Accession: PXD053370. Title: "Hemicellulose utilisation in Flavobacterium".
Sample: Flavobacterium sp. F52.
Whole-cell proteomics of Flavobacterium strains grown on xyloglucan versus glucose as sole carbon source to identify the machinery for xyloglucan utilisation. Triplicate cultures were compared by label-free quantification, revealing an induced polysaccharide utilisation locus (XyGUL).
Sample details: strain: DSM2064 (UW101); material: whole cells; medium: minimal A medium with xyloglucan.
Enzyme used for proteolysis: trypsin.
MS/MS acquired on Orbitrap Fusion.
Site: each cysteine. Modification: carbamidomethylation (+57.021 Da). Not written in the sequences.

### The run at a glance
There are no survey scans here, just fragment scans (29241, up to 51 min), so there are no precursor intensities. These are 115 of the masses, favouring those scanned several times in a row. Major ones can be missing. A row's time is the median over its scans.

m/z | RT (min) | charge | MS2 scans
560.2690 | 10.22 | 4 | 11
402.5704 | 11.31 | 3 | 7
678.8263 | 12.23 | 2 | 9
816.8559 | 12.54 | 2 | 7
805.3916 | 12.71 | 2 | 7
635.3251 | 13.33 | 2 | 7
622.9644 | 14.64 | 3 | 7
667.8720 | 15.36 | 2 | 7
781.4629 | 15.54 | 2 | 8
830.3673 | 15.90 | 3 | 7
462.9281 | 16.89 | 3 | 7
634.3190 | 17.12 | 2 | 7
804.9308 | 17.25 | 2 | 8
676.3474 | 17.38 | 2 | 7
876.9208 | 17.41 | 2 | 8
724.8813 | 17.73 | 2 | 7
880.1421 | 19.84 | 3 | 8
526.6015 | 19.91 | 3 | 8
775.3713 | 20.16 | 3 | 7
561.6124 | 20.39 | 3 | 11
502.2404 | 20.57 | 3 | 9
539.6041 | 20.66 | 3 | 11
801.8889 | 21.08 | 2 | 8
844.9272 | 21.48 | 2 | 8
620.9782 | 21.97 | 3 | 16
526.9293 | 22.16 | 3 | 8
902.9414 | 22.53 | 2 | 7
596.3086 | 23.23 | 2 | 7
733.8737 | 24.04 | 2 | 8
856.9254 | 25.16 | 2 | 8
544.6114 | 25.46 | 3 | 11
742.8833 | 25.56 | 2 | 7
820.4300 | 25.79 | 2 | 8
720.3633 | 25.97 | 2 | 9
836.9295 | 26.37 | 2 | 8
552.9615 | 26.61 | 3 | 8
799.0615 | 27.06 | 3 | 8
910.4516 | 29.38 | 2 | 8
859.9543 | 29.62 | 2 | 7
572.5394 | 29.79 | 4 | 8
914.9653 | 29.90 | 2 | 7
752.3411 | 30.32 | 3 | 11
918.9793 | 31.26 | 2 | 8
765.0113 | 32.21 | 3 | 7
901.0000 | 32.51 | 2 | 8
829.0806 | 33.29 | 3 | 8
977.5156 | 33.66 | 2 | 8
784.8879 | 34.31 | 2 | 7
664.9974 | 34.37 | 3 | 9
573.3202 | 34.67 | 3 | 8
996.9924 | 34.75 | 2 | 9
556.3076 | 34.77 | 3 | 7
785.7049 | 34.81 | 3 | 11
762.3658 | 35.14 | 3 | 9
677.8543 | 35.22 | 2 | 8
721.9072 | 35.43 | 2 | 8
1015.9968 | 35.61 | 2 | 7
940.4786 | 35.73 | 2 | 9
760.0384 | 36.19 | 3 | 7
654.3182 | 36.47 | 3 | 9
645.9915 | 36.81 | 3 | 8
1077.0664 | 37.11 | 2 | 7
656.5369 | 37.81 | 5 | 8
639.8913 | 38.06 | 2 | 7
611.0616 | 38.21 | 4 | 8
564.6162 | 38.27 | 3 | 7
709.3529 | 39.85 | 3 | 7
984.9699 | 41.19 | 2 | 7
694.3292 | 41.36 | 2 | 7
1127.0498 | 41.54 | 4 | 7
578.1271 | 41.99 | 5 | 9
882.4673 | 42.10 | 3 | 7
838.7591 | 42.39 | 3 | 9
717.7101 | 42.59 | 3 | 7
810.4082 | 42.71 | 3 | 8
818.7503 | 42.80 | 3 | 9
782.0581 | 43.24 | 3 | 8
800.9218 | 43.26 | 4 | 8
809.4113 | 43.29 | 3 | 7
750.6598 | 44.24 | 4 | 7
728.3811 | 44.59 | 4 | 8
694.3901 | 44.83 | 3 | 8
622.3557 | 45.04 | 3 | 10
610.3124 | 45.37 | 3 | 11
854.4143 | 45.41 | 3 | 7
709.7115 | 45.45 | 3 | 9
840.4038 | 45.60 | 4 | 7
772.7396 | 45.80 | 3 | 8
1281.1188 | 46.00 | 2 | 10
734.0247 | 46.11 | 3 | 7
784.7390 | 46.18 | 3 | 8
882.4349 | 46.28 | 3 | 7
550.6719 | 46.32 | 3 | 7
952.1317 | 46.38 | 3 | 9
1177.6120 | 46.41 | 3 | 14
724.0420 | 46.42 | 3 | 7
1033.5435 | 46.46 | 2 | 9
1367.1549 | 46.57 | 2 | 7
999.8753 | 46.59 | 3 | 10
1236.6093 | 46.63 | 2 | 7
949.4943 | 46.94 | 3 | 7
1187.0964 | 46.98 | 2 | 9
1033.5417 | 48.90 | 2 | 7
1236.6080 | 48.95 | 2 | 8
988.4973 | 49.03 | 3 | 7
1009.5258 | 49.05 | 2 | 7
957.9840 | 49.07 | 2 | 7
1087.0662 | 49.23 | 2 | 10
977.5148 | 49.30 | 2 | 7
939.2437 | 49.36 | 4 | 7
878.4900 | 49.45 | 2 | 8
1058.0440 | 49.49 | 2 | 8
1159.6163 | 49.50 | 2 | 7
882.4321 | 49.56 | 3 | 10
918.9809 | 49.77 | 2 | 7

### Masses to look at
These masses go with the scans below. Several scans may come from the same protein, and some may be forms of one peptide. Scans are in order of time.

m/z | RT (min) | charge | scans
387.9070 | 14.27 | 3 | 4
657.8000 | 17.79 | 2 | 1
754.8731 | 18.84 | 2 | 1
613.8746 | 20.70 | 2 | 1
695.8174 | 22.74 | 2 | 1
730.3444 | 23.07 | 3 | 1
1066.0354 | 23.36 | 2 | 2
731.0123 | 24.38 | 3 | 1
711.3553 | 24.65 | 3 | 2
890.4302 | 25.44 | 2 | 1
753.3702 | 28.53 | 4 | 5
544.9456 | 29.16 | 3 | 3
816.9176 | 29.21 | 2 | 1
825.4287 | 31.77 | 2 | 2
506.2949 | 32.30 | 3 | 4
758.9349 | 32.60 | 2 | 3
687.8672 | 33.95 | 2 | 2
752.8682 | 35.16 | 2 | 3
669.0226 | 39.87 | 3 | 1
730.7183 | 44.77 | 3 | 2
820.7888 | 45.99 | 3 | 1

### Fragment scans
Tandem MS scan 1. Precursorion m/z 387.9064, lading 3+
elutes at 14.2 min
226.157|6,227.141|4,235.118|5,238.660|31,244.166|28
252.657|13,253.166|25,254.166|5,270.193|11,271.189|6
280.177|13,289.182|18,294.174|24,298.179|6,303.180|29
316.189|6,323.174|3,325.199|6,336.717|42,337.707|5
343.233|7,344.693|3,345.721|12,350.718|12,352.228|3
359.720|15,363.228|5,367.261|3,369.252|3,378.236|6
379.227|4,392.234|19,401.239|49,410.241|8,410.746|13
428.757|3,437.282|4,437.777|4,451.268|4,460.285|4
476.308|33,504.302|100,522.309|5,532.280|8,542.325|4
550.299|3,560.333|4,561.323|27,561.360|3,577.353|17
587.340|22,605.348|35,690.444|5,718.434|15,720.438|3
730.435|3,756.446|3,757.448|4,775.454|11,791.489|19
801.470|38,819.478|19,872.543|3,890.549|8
Ions assigned:
y2-NH3: 227.141
PH internal: 235.118
y2: 244.166
b4²⁺: 252.657
b2-NH3: 253.166
b2: 270.193
b5-H2O²⁺: 294.174
y8³⁺: 298.179
b5²⁺: 303.180
y3: 343.233
b6-H2O²⁺: 350.718
b6²⁺: 359.720
b7-H2O²⁺: 401.239
b7²⁺: 410.241
b8-NH3²⁺: 451.268
a4: 476.308
b4: 504.302
PHTLT internal: 550.299
a5: 577.353
b5-H2O: 587.340
b5: 605.348
b6: 718.434
a7: 791.489
b7-H2O: 801.470
b7: 819.478
Peptide: LRPHTLTVPK
ID confidence: 75%

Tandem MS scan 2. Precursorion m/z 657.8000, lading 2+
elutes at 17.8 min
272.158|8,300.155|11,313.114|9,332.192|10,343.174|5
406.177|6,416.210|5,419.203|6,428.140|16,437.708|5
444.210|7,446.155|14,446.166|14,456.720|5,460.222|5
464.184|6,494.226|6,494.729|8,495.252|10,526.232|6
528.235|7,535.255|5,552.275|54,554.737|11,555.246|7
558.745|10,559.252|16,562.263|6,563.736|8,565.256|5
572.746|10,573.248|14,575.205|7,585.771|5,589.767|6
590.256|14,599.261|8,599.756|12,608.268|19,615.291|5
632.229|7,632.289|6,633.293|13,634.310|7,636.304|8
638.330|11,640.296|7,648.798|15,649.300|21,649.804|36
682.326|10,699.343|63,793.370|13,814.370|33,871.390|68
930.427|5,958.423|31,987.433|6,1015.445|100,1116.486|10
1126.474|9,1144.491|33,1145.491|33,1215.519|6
Ions assigned:
a3: 272.158
b3: 300.155
y3: 332.192
a5: 416.210
b5: 444.210
y4: 495.252
y5-NH3: 535.255
y5: 552.275
y11-H2O²⁺: 563.736
y11²⁺: 572.746
y11²⁺ M+1: 573.248
y12-H2O²⁺: 599.261
y12-NH3²⁺: 599.756
y12²⁺: 608.268
precursor-H2O²⁺: 648.798
precursor-H2O²⁺ M+1: 649.300
y6: 699.343
y7: 814.370
y8: 871.390
y9: 958.423
y10: 1015.445
y11-H2O: 1126.474
y11: 1144.491
y11 M+1: 1145.491
y12: 1215.519
Peptide: VAEGSGDFGYNAK
ID confidence: 99%

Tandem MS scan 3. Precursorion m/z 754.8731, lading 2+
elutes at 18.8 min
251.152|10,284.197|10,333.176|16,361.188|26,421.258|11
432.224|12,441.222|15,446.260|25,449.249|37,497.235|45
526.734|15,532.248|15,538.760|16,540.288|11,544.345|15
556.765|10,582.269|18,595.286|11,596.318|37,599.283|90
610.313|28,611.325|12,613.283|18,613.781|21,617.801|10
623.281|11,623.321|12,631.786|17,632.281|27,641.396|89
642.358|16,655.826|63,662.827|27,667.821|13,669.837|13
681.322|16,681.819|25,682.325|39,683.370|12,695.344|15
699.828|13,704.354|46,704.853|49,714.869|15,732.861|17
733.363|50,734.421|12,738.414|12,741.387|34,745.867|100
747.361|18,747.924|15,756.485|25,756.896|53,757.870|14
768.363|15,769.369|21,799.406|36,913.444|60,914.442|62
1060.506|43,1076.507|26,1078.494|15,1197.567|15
Ions assigned:
a3: 284.197
y3: 333.176
a4: 421.258
y4: 446.260
b4: 449.249
b10²⁺: 532.248
b5: 596.318
y11²⁺: 599.283
y12²⁺: 655.826
b13²⁺: 681.819
b13²⁺ M+1: 682.325
y13-H2O²⁺: 695.344
y13²⁺: 704.354
y13²⁺ M+1: 704.853
y7: 741.387
precursor-H2O²⁺: 745.867
b7: 768.363
y9: 913.444
y9 M+1: 914.442
y10: 1060.506
y11: 1197.567
Peptide: TPIHFGN[+0.9840]GHTIGEK
ID confidence: 98%
From: Microcystin-dependent protein (SAMN02927916_0064, A0ABY0M4U6, Flavobacterium anhuiense)

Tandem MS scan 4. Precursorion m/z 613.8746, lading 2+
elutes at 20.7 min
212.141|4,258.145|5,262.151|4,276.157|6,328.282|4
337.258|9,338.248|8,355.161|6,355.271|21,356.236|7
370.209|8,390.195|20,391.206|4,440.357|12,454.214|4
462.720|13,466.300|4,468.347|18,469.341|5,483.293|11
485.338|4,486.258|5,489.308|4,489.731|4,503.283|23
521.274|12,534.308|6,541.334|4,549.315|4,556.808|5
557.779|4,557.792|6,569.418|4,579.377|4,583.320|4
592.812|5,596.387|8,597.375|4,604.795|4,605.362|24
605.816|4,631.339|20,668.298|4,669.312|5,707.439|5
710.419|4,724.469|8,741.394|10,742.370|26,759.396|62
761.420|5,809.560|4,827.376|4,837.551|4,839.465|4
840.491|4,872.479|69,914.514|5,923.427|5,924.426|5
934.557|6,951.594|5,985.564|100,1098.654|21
Ions assigned:
y2-H2O: 258.145
y2: 276.157
b3-H2O: 337.258
b3: 355.271
IQQ internal: 370.209
y3: 390.195
LIQQ internal: 483.293
y4-NH3: 486.258
y4: 503.283
precursor-NH3²⁺: 605.362
y5: 631.339
b6-NH3: 707.439
b6: 724.469
y6-NH3: 742.370
y6: 759.396
a7: 809.560
b7: 837.551
y7: 872.479
b8: 951.594
y8: 985.564
y9: 1098.654
Peptide: KILIQQLNEK
ID confidence: 99%

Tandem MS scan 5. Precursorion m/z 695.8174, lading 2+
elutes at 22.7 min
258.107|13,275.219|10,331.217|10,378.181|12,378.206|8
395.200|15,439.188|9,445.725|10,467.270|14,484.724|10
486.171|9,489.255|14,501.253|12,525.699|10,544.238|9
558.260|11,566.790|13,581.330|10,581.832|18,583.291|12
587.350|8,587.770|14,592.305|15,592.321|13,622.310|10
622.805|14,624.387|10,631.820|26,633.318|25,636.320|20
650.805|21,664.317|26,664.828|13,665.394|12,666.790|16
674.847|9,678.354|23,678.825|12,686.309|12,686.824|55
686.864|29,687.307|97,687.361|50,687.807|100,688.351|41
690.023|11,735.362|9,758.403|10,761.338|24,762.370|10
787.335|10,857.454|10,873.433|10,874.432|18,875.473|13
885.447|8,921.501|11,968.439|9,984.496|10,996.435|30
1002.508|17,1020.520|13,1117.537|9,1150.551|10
Ions assigned:
y3-NH3: 378.181
y3: 395.200
b4: 489.255
y9²⁺: 544.238
b5: 636.320
precursor-H2O²⁺: 686.824
precursor-NH3²⁺: 687.307
precursor-NH3²⁺ M+1: 687.807
a8: 968.439
b8: 996.435
Peptide: RFNAFCAEYGR
ID confidence: 90%
From: Diaminopimelate decarboxylase (lysA, A0ABY0LP54, Flavobacterium anhuiense)

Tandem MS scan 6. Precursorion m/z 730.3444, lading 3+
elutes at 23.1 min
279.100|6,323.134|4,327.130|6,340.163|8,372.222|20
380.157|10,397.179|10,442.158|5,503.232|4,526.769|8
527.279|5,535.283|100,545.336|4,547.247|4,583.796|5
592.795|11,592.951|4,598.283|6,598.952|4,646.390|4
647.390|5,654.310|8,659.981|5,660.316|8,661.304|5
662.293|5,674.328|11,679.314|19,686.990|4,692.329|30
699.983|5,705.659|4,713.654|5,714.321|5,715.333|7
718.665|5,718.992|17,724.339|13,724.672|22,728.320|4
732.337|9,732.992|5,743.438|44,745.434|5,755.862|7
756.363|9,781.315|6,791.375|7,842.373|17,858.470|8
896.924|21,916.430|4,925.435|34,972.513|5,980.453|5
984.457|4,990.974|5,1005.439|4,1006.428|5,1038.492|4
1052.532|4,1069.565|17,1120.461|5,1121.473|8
Ions assigned:
b3-NH3: 323.134
YY internal: 327.130
b3: 340.163
y6²⁺: 372.222
b4-NH3: 380.157
b4: 397.179
YYD internal: 442.158
y9-NH3²⁺: 526.769
y9²⁺: 535.283
y4: 545.336
y10-H2O²⁺: 583.796
y10²⁺: 592.795
y5: 646.390
y17³⁺: 659.981
y17³⁺ M+1: 660.316
b7-H2O: 661.304
b7-NH3: 662.293
y11²⁺: 674.328
b7: 679.314
y18³⁺: 692.329
precursor-H2O³⁺: 724.339
precursor-NH3³⁺: 724.672
y6: 743.438
y12²⁺: 755.862
y12²⁺ M+1: 756.363
y13²⁺: 791.375
b8: 842.373
y7: 858.470
y15²⁺: 896.924
y16-H2O²⁺: 916.430
y16²⁺: 925.435
y8: 972.513
y17-H2O²⁺: 980.453
b9: 1005.439
y9-NH3: 1052.532
y9: 1069.565
b10: 1120.461
Peptide: NPQGPNAYYDPNDPTEIKR
ID confidence: 99%

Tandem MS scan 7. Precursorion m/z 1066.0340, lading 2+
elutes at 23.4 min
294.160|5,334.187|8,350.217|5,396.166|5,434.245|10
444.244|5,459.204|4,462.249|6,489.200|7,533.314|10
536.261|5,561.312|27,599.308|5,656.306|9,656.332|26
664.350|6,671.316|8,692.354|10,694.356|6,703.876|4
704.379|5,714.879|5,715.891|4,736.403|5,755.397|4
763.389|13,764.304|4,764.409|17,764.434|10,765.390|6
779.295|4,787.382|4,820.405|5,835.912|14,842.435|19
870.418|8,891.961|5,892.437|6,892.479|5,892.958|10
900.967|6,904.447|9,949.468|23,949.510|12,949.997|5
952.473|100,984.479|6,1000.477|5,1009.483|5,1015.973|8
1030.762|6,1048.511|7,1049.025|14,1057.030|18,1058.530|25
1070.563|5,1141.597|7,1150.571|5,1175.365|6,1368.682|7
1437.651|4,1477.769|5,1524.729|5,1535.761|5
Ions assigned:
PHV internal: 334.187
y4-H2O: 444.244
b4: 462.249
a5: 533.314
PHVMA internal: 536.261
b5: 561.312
y5: 599.308
y6: 656.332
b6: 692.354
y7: 755.397
b7: 763.389
b8: 820.405
y8: 842.435
b18²⁺: 891.961
b19²⁺: 949.468
y19²⁺: 952.473
b20-NH3²⁺: 984.479
y20-H2O²⁺: 1000.477
y20²⁺: 1009.483
precursor-H2O²⁺: 1057.030
y14: 1368.682
Peptide: INPHVMAGGNANISVGHIDSK
ID confidence: 99%
From: Diaminopimelate decarboxylase (lysA, A0ABY0LP54, Flavobacterium anhuiense)

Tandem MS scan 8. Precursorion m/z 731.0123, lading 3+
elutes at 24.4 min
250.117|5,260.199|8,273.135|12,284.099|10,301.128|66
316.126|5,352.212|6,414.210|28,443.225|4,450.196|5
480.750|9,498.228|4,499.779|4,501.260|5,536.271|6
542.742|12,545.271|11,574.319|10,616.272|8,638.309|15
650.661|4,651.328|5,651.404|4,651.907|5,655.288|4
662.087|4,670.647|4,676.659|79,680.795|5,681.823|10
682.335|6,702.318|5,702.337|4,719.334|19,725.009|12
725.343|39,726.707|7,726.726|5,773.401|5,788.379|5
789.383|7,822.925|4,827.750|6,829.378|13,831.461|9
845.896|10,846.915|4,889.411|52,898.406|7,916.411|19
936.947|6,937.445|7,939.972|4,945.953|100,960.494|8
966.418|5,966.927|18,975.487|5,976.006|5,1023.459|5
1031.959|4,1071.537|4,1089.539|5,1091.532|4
Ions assigned:
y2: 260.199
a2: 273.135
b2: 301.128
WE internal: 316.126
b3: 414.210
EKQG internal: 443.225
b8-NH3²⁺: 450.196
y8²⁺: 480.750
y9-H2O²⁺: 536.271
b9-H2O²⁺: 542.742
y9²⁺: 545.271
y5: 574.319
b5: 616.272
y10²⁺: 638.309
y17³⁺: 676.659
b11²⁺: 680.795
y11²⁺: 681.823
precursor-H2O³⁺: 725.009
precursor-NH3³⁺: 725.343
y13²⁺: 788.379
b7: 829.378
y7: 831.461
y14²⁺: 845.896
y15²⁺: 889.411
b8-H2O: 898.406
b8: 916.411
y16-H2O²⁺: 936.947
y16-NH3²⁺: 937.445
y16²⁺: 945.953
y8: 960.494
b16²⁺: 966.418
y9-H2O: 1071.537
y9: 1089.539
Peptide: YHLSDNVSWEEEKQGELK
ID confidence: 99%

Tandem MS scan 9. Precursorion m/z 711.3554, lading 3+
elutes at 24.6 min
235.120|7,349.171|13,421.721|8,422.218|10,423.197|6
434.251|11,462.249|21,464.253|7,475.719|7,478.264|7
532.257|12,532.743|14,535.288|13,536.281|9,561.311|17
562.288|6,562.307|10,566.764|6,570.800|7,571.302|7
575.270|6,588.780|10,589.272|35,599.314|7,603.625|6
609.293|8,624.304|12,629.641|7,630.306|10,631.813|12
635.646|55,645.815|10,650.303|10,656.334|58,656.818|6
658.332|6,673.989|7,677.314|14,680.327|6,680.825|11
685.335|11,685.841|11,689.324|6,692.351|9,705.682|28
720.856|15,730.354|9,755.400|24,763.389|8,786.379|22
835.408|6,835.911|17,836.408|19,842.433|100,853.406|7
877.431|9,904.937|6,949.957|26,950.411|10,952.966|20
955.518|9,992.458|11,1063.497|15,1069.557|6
Against scan 7, the neutral mass is about 0.99 Da heavier. Recurring here: that scan's b4, b5, b6, b7, y5, y6, y7 and y8. Moved by the same mass, divided by the ion's charge: that scan's b19²⁺ to 949.957, y19²⁺ to 952.966.
Ions assigned:
PH internal: 235.120
y3: 349.171
y8²⁺: 421.721
GHID internal: 423.197
a4: 434.251
b4: 462.249
y9²⁺: 478.264
b11²⁺: 532.257
y10²⁺: 535.288
b5: 561.311
y11-NH3²⁺: 562.288
y11²⁺: 570.800
y11²⁺ M+1: 571.302
b12²⁺: 589.272
y5: 599.314
y19³⁺: 635.646
b13²⁺: 645.815
y6: 656.334
y13²⁺: 656.818
b14-H2O²⁺: 680.327
b14-NH3²⁺: 680.825
y14²⁺: 685.335
y14²⁺ M+1: 685.841
b14²⁺: 689.324
b6: 692.351
precursor-NH3³⁺: 705.682
y15²⁺: 720.856
b15-NH3²⁺: 730.354
y7: 755.400
b7: 763.389
y16²⁺: 786.379
b17²⁺: 835.911
b17²⁺ M+1: 836.408
y8: 842.433
b9: 877.431
b19²⁺: 949.957
y19²⁺: 952.966
y9: 955.518
b10: 992.458
b11: 1063.497
y10: 1069.557
Peptide: INPHVMAGGN[+0.9840]ANISVGHIDSK
ID confidence: 98%
From: Diaminopimelate decarboxylase (lysA, A0ABY0LP54, Flavobacterium anhuiense)

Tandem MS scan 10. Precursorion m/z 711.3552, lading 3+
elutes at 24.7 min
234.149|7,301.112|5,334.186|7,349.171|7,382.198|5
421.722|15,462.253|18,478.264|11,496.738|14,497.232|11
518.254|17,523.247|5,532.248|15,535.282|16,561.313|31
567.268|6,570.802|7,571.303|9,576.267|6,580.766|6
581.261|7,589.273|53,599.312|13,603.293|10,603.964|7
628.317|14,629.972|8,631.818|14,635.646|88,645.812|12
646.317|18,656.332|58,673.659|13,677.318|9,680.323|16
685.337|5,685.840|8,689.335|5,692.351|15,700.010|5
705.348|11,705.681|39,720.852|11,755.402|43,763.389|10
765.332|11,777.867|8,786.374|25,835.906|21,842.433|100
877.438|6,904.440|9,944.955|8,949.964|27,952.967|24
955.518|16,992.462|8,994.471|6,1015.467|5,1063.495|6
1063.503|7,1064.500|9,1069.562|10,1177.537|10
The same precursor as scan 9 and at about the same time. Shared peaks include that scan's y10, y10²⁺, y11²⁺, y14²⁺, y15²⁺, y16²⁺, y19²⁺ and y19³⁺.
Ions assigned:
N[+0.9840]AN internal: 301.112
PHV internal: 334.186
y3: 349.171
b7²⁺: 382.198
y8²⁺: 421.722
y9²⁺: 478.264
b10²⁺: 496.738
b11-H2O²⁺: 523.247
b11²⁺: 532.248
y10²⁺: 535.282
b5: 561.313
y11²⁺: 570.802
y11²⁺ M+1: 571.303
b12-NH3²⁺: 580.766
b12²⁺: 589.273
y5: 599.312
y18³⁺: 603.293
y12²⁺: 628.317
y19³⁺: 635.646
b13²⁺: 645.812
b13²⁺ M+1: 646.317
y6: 656.332
y20³⁺: 673.659
b14-H2O²⁺: 680.323
y14²⁺: 685.337
y14²⁺ M+1: 685.840
b14²⁺: 689.335
b6: 692.351
precursor-H2O³⁺: 705.348
precursor-NH3³⁺: 705.681
y15²⁺: 720.852
y7: 755.402
b7: 763.389
y16-NH3²⁺: 777.867
y16²⁺: 786.374
b17²⁺: 835.906
y8: 842.433
b9: 877.438
y18²⁺: 904.440
b19²⁺: 949.964
y19²⁺: 952.967
y9: 955.518
b10: 992.462
b11: 1063.503
b11 M+1: 1064.500
y10: 1069.562
b12: 1177.537
Peptide: INPHVMAGGN[+0.9840]ANISVGHIDSK
ID confidence: 99%
From: Diaminopimelate decarboxylase (lysA, A0ABY0LP54, Flavobacterium anhuiense)

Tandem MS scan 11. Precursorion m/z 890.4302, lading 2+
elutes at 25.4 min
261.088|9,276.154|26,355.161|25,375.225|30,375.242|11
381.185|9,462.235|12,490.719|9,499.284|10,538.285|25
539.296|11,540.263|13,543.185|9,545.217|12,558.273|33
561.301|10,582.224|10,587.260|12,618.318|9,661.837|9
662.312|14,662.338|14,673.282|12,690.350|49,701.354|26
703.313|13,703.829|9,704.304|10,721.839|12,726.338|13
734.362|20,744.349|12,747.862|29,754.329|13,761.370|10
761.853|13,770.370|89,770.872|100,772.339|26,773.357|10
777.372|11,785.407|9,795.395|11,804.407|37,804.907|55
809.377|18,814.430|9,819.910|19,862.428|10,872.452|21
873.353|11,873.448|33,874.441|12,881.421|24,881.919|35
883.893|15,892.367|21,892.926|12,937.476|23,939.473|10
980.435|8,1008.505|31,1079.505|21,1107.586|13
Ions assigned:
y2: 276.154
y3: 375.225
b10²⁺: 490.719
y4: 538.285
b11²⁺: 540.263
b6: 545.217
y10²⁺: 618.318
y11²⁺: 661.837
y11²⁺ M+1: 662.338
b7: 673.282
y12²⁺: 690.350
y5: 701.354
b13²⁺: 703.313
b14-NH3²⁺: 744.349
y13²⁺: 747.862
b8-H2O: 754.329
b8: 772.339
y14-H2O²⁺: 795.395
y14²⁺: 804.407
y14²⁺ M+1: 804.907
precursor-H2O²⁺: 881.421
precursor-NH3²⁺: 881.919
y7: 937.476
b10: 980.435
y8: 1008.505
b11: 1079.505
y9: 1107.586
Peptide: GDIDGSQVAHVYYVEK
ID confidence: 99%
From: 3'-5' exonuclease related to the exonuclease domain of PolB (BB050_01706, A0AAC9D3D0, Flavobacterium anhuiense)

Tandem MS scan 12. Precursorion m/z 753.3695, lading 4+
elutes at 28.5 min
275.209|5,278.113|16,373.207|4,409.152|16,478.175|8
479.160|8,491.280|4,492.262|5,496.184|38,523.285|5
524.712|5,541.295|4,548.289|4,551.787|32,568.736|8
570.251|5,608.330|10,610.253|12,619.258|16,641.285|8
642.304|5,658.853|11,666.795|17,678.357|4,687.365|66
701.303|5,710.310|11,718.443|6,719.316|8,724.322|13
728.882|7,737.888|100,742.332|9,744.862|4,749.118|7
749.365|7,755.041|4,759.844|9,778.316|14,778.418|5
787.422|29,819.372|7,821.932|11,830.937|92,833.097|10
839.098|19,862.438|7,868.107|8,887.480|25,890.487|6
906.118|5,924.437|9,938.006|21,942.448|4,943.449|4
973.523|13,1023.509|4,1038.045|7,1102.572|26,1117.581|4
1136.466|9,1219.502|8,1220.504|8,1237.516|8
Ions assigned: nothing assigned
Peptide: no reliable match
Some peaks fit a peptide that may have been co-isolated: YNMSPGQGTEATISVTGTLPNGDKVTDKK, 4+, precursor 753.12. Ions: y2 275.209, b2 278.113, b3 409.152, y4 491.280, b4 496.184, y6 718.443, b7 778.316, b11 1136.466, b12 1237.516

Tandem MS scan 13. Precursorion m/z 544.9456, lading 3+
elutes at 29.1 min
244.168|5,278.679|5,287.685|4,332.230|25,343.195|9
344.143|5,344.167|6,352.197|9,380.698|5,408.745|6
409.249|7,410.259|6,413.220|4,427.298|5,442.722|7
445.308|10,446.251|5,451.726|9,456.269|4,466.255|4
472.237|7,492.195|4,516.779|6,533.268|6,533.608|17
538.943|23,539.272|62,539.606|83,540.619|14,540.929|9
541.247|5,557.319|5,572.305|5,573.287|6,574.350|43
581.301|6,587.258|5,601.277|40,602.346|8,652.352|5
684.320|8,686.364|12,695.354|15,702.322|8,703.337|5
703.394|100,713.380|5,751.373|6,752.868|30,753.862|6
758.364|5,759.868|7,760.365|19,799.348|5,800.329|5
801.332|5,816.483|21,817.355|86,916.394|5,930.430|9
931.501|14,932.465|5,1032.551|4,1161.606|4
Ions assigned:
y5-H2O²⁺: 278.679
y5²⁺: 287.685
y3: 332.230
y6-H2O²⁺: 343.195
DDI internal: 344.143
y6²⁺: 352.197
y7²⁺: 408.745
y4-H2O: 427.298
y4: 445.308
y8²⁺: 466.255
b4: 472.237
y9²⁺: 516.779
precursor-H2O³⁺: 538.943
precursor-NH3³⁺: 539.272
precursor-NH3³⁺ M+1: 539.606
y5-NH3: 557.319
y10-H2O²⁺: 572.305
a5: 573.287
y5: 574.350
y10²⁺: 581.301
b5: 601.277
b6-H2O: 684.320
y6-NH3: 686.364
y12²⁺: 695.354
b6: 702.322
y6: 703.394
y13²⁺: 752.868
b7-H2O: 799.348
b7-NH3: 800.329
y7: 816.483
b7: 817.355
b8: 930.430
y8: 931.501
y9: 1032.551
y10: 1161.606
Peptide: KDDIETDIEELGKK
ID confidence: 99%
From: Diaminopimelate decarboxylase (lysA, A0ABY0LP54, Flavobacterium anhuiense)

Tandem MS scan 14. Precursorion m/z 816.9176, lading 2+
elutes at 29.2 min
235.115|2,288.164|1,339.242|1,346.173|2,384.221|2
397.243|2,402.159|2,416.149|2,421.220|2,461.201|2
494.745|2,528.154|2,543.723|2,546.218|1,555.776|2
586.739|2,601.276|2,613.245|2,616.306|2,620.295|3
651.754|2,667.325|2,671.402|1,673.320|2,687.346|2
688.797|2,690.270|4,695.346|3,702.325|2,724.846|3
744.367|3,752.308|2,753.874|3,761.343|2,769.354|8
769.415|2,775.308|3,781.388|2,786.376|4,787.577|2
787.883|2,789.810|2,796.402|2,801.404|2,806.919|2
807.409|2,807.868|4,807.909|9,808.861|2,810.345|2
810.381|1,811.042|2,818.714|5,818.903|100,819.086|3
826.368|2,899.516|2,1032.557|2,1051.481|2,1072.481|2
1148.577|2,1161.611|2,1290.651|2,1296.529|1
Same neutral mass as scan 13, in a different charge state and at about the same time. Shared peaks include scan 13's b5, b6, y9, y10 and y12²⁺.
Ions assigned:
b5: 601.276
y12²⁺: 695.346
b6: 702.325
y13-NH3²⁺: 744.367
precursor-H2O²⁺: 807.909
y9: 1032.557
y10: 1161.611
Peptide: KDDIETDIEELGKK
ID confidence: 90%
From: Diaminopimelate decarboxylase (lysA, A0ABY0LP54, Flavobacterium anhuiense)

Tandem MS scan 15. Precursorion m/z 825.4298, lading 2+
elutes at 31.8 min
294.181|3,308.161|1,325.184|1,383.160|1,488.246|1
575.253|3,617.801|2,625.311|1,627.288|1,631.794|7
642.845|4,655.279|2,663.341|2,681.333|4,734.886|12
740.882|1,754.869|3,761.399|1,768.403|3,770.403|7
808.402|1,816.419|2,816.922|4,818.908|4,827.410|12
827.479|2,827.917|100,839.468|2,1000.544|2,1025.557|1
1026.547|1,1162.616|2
Ions assigned:
b3-NH3: 308.161
b3: 325.184
b4: 488.246
b5: 625.311
y10²⁺: 663.341
y12²⁺: 768.403
precursor-H2O²⁺: 816.419
precursor-NH3²⁺: 816.922
y7: 839.468
y8: 1025.557
y9: 1162.616
Peptide: NPLYHWTHLELAR
ID confidence: 90%
From: Uronate isomerase (uxaC, A0AAC9D403, Flavobacterium anhuiense)

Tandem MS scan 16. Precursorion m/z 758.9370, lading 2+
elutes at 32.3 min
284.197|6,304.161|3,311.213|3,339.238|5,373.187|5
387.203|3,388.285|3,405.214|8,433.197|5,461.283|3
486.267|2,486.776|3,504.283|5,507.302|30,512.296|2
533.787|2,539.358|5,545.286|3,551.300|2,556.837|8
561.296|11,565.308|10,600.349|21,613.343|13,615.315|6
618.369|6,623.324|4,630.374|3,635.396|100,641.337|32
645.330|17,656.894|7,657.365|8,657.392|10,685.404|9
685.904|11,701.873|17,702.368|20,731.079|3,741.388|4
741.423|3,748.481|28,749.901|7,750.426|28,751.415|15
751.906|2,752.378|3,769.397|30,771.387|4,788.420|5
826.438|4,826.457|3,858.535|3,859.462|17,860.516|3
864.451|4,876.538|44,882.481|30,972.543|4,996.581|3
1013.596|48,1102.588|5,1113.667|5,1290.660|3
Ions assigned:
b4-H2O: 387.203
b4: 405.214
IPHI internal: 461.283
b5-H2O: 486.267
b5: 504.283
y8²⁺: 507.302
y9²⁺: 556.837
y10²⁺: 600.349
a6: 613.343
y5-NH3: 618.369
b6-H2O: 623.324
y5: 635.396
b6: 641.337
y11²⁺: 656.894
y11²⁺ M+1: 657.392
y12²⁺: 685.404
y12²⁺ M+1: 685.904
y6: 748.481
precursor-NH3²⁺: 750.426
b7: 769.397
y7: 876.538
b8: 882.481
y8: 1013.596
Peptide: FGISVHQIPHILR
ID confidence: 99%
From: Diaminopimelate decarboxylase (lysA, A0ABY0LP54, Flavobacterium anhuiense)
Probably co-isolated: ILGMELANLKEER, 2+, precursor 758.41. Ions: b3 284.197, y2 304.161, y4 561.296, b6 657.365, y6 788.420, y7 859.462, y8 972.543

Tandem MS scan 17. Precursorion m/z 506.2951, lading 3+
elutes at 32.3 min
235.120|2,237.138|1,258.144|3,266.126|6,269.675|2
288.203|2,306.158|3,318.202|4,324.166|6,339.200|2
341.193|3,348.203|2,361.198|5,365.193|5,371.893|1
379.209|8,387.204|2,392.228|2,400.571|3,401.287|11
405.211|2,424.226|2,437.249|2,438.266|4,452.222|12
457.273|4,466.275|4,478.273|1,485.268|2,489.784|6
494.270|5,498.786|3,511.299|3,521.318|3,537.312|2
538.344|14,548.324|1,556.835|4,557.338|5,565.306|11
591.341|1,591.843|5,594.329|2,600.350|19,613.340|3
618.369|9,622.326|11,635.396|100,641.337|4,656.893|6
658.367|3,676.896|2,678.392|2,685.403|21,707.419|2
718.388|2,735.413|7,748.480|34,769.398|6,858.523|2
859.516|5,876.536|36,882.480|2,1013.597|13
Same neutral mass as scan 16, in a different charge state and at about the same time. The peaks in common include scan 16's y5, y6, y7, y8, y9²⁺, y10²⁺, y11²⁺ and y12²⁺.
Ions assigned:
GIS internal: 258.144
HQ internal: 266.126
y4²⁺: 269.675
y2: 288.203
y5²⁺: 318.202
SVH internal: 324.166
QIP internal: 339.200
IPH internal: 348.203
VHQ internal: 365.193
HQI internal: 379.209
b4-H2O: 387.204
y10³⁺: 400.571
y3: 401.287
b4: 405.211
ISVH internal: 437.249
y11³⁺: 438.266
SVHQ internal: 452.222
y12³⁺: 457.273
VHQI internal: 478.273
y8-NH3²⁺: 498.786
y4-NH3: 521.318
y4: 538.344
y9-NH3²⁺: 548.324
y9²⁺: 556.835
y9²⁺ M+1: 557.338
y10-H2O²⁺: 591.341
y10-NH3²⁺: 591.843
y10²⁺: 600.350
a6: 613.340
y5-NH3: 618.369
y5: 635.396
b6: 641.337
y11²⁺: 656.893
y12-NH3²⁺: 676.896
y12²⁺: 685.403
y6: 748.480
b7: 769.398
y7-NH3: 859.516
y7: 876.536
b8: 882.480
y8: 1013.597
Peptide: FGISVHQIPHILR
ID confidence: 99%
From: Diaminopimelate decarboxylase (lysA, A0ABY0LP54, Flavobacterium anhuiense)

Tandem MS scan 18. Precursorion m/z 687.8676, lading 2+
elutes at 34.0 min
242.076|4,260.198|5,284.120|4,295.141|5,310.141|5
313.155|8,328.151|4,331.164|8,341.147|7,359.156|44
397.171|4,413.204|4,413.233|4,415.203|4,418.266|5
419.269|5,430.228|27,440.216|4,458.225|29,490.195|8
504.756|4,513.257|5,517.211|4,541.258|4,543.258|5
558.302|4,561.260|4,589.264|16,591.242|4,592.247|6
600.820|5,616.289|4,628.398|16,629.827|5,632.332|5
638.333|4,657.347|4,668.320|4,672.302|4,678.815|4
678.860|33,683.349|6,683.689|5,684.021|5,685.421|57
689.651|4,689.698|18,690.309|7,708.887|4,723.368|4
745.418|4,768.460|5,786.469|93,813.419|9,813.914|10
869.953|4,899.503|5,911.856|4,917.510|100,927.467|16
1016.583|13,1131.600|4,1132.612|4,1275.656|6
Ions assigned:
y2: 260.198
b4-H2O: 341.147
b4: 359.156
y4: 418.266
a5: 430.228
b5-H2O: 440.216
b5: 458.225
b6: 589.264
y12-H2O²⁺: 600.820
y6: 628.398
y13-NH3²⁺: 629.827
y13²⁺: 638.333
b7-H2O: 672.302
precursor-H2O²⁺: 678.860
y7: 685.421
b7: 690.309
y8-H2O: 768.460
y8: 786.469
y9-H2O: 899.503
y9: 917.510
y10: 1016.583
y11: 1131.600
y11 M+1: 1132.612
y13: 1275.656
Peptide: VGSDVMTGPLSAIK
ID confidence: 99%

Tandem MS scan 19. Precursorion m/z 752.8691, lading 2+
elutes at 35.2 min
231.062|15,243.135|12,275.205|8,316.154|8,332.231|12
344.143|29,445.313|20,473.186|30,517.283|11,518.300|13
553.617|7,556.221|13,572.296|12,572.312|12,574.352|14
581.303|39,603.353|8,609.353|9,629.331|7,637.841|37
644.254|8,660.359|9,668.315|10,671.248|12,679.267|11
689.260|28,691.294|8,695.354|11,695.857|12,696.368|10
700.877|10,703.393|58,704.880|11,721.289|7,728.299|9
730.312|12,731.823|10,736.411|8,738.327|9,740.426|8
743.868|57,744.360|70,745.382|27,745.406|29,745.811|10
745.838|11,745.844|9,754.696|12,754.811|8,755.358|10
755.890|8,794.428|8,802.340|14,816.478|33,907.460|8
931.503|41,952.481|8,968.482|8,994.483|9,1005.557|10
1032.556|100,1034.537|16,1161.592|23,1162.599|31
Relative to scan 13, this peptide measures about 128.09 Da lighter. The peaks in common include scan 13's y5, y6, y7, y8, y9, y10, y10²⁺ and y12²⁺. Shifted by that mass: scan 13's b4 to 344.143 (b3 here), b5 to 473.186 (b4 here), b7 to 689.260 (b6 here), b8 to 802.340 (b7 here).
Ions assigned:
b2: 231.062
y2: 275.205
y3: 332.231
b3: 344.143
y4: 445.313
b4: 473.186
b5-H2O: 556.221
y10-H2O²⁺: 572.296
y5: 574.352
y10²⁺: 581.303
y11-NH3²⁺: 629.331
y11²⁺: 637.841
b6-H2O: 671.248
b6: 689.260
y12²⁺: 695.354
y12²⁺ M+1: 695.857
y6: 703.393
precursor-H2O²⁺: 743.868
precursor-NH3²⁺: 744.360
b7: 802.340
y7: 816.478
y8: 931.503
y9: 1032.556
y10: 1161.592
y10 M+1: 1162.599
Peptide: DDIETDIEELGKK
ID confidence: 99%
From: Diaminopimelate decarboxylase (lysA, A0ABY0LP54, Flavobacterium anhuiense)

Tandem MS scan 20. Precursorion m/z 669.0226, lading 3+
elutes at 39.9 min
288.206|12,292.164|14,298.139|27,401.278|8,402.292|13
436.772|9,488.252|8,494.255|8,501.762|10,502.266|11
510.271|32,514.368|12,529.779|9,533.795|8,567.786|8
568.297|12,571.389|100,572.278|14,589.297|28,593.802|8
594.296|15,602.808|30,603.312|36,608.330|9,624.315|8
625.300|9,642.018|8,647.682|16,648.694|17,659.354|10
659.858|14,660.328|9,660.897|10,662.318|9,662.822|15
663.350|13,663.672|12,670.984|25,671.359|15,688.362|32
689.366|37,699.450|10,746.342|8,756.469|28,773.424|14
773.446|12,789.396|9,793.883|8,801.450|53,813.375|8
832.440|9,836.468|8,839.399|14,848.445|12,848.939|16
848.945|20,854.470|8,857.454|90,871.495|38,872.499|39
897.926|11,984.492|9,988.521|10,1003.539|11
Ions assigned:
y2: 288.206
b2: 292.164
PAE internal: 298.139
y4: 514.368
b9²⁺: 567.786
y5: 571.389
b5-NH3: 572.278
b5: 589.297
y10-NH3²⁺: 594.296
y10²⁺: 602.808
y10²⁺ M+1: 603.312
b10²⁺: 625.300
y11²⁺: 659.354
y11²⁺ M+1: 659.858
precursor-NH3³⁺: 663.350
b6: 688.362
y6: 699.450
b13²⁺: 746.342
y7: 756.469
b14-H2O²⁺: 793.883
b7: 801.450
y15-H2O²⁺: 848.445
y15-NH3²⁺: 848.939
y15-H2O²⁺ M+1: 848.945
y8-NH3: 854.470
y15²⁺: 857.454
y8: 871.495
y8 M+1: 872.499
Peptide: YKPAEVLWM[+15.9949]N[+0.9840]GQGILIR
ID confidence: 95%
From: Diaminopimelate decarboxylase (lysA, A0ABY0LP54, Flavobacterium anhuiense)

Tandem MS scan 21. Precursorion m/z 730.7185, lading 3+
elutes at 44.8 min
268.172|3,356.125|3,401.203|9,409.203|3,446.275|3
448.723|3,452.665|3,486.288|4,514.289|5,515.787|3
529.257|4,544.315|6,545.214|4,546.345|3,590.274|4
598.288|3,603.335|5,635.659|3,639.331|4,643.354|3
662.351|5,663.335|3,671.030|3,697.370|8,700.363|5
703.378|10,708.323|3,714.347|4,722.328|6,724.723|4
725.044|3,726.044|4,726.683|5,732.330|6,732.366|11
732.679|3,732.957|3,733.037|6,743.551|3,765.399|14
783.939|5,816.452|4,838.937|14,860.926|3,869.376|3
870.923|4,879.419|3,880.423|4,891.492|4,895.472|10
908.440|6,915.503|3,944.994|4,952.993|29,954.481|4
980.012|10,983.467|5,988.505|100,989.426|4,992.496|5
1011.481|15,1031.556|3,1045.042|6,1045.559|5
Ions assigned:
b4: 401.203
y3: 446.275
a5: 486.288
b5: 514.289
y15³⁺: 635.659
b6-H2O: 643.354
y5: 703.378
precursor-H2O³⁺: 724.723
precursor-NH3³⁺: 725.044
y12²⁺: 765.399
y6: 816.452
y13²⁺: 838.937
y14²⁺: 895.472
y15²⁺: 952.993
y16-NH3²⁺: 980.012
y16²⁺: 988.505
b9: 1031.556
y17²⁺: 1045.042
Peptide: TLADLFNQKVEDIQEWLK
ID confidence: 99%

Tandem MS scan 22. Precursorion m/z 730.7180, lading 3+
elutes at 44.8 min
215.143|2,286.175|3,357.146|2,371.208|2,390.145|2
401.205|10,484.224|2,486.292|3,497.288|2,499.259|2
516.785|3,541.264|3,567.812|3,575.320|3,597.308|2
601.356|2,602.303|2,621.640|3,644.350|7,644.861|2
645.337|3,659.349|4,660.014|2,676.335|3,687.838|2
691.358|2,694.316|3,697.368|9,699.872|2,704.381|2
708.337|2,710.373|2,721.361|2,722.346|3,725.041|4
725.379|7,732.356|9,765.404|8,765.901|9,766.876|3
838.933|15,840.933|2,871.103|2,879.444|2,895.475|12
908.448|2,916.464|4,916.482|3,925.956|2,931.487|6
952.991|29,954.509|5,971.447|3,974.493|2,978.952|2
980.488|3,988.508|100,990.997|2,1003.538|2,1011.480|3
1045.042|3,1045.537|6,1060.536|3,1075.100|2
The same precursor as scan 21 and at about the same time. Recurring here: scan 21's b4, y12²⁺, y13²⁺, y14²⁺, y15²⁺, y16²⁺ and y17²⁺.
Ions assigned:
b3: 286.175
b4: 401.205
y4: 575.320
y10²⁺: 644.350
b12²⁺: 687.838
y11-NH3²⁺: 699.872
precursor-NH3³⁺: 725.041
precursor-NH3³⁺ M+1: 725.379
y12²⁺: 765.404
y12²⁺ M+1: 765.901
y13²⁺: 838.933
y14²⁺: 895.475
y7: 931.487
y15²⁺: 952.991
y16²⁺: 988.508
y17²⁺: 1045.042
y17²⁺ M+1: 1045.537
y8: 1060.536
Peptide: TLADLFNQKVEDIQEWLK
ID confidence: 99%

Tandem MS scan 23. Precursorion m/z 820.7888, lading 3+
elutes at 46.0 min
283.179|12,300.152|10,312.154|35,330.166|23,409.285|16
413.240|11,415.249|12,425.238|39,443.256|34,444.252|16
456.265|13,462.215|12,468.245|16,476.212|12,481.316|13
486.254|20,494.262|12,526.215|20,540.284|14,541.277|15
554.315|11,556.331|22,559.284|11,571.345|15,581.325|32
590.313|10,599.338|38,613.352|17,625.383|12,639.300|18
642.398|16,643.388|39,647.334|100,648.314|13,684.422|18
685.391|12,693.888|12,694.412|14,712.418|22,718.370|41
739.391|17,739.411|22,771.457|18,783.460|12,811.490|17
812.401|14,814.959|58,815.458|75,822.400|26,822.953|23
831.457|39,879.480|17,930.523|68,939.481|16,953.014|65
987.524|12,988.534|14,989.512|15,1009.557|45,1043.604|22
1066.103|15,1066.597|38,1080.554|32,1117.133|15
Ions assigned:
b3-H2O: 312.154
b3: 330.166
b4-H2O: 425.238
b4: 443.256
y9²⁺: 494.262
b5: 556.331
PGKFLV internal: 642.398
y5: 643.388
b6-H2O: 685.391
y7: 771.457
y15²⁺: 814.959
y15²⁺ M+1: 815.458
y16²⁺: 879.480
y17²⁺: 953.014
y9: 987.524
y9 M+1: 988.534
y18²⁺: 1009.557
y19²⁺: 1066.103
Peptide: DLTLIFEPGKFLVSEAGHFLVK
ID confidence: 90%
From: Diaminopimelate decarboxylase (lysA, A0ABY0LP54, Flavobacterium anhuiense)

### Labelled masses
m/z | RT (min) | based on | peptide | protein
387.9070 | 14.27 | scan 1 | LRPHTLTVPK (uncertain) | -
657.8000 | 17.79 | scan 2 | VAEGSGDFGYNAK | -
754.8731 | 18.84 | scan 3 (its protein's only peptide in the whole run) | TPIHFGN[+0.9840]GHTIGEK | Microcystin-dependent protein (A0ABY0M4U6) (rests on one peptide)
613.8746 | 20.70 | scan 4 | KILIQQLNEK | -
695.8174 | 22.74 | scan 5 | RFNAFCAEYGR | lysA
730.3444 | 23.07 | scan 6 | NPQGPNAYYDPNDPTEIKR | -
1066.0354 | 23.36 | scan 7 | INPHVMAGGNANISVGHIDSK | lysA
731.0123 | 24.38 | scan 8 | YHLSDNVSWEEEKQGELK | -
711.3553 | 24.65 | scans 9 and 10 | INPHVMAGGN[+0.9840]ANISVGHIDSK | lysA
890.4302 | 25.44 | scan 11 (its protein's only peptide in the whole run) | GDIDGSQVAHVYYVEK | 3'-5' exonuclease related to the exonuclease domain of PolB (A0AAC9D3D0) (rests on one peptide)
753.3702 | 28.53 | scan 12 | unlabelled | -
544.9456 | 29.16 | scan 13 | KDDIETDIEELGKK | lysA
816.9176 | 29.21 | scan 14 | KDDIETDIEELGKK | lysA
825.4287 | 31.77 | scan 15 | NPLYHWTHLELAR | uxaC
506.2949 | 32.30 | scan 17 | FGISVHQIPHILR | lysA
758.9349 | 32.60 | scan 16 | FGISVHQIPHILR | lysA
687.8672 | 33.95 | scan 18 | VGSDVMTGPLSAIK | -
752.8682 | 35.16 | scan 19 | DDIETDIEELGKK | lysA
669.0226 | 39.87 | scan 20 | YKPAEVLWM[+15.9949]N[+0.9840]GQGILIR | lysA
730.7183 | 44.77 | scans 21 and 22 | TLADLFNQKVEDIQEWLK | -
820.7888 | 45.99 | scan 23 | DLTLIFEPGKFLVSEAGHFLVK | lysA

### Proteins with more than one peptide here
- Scans 5, 7, 9, 10, 13, 14, 16, 17, 19, 20 and 23: 7 peptides of Diaminopimelate decarboxylase (lysA, A0ABY0LP54, Flavobacterium anhuiense). These scans cover residues 157-190, 248-261, 265-297 and 391-407 of its 430 residues.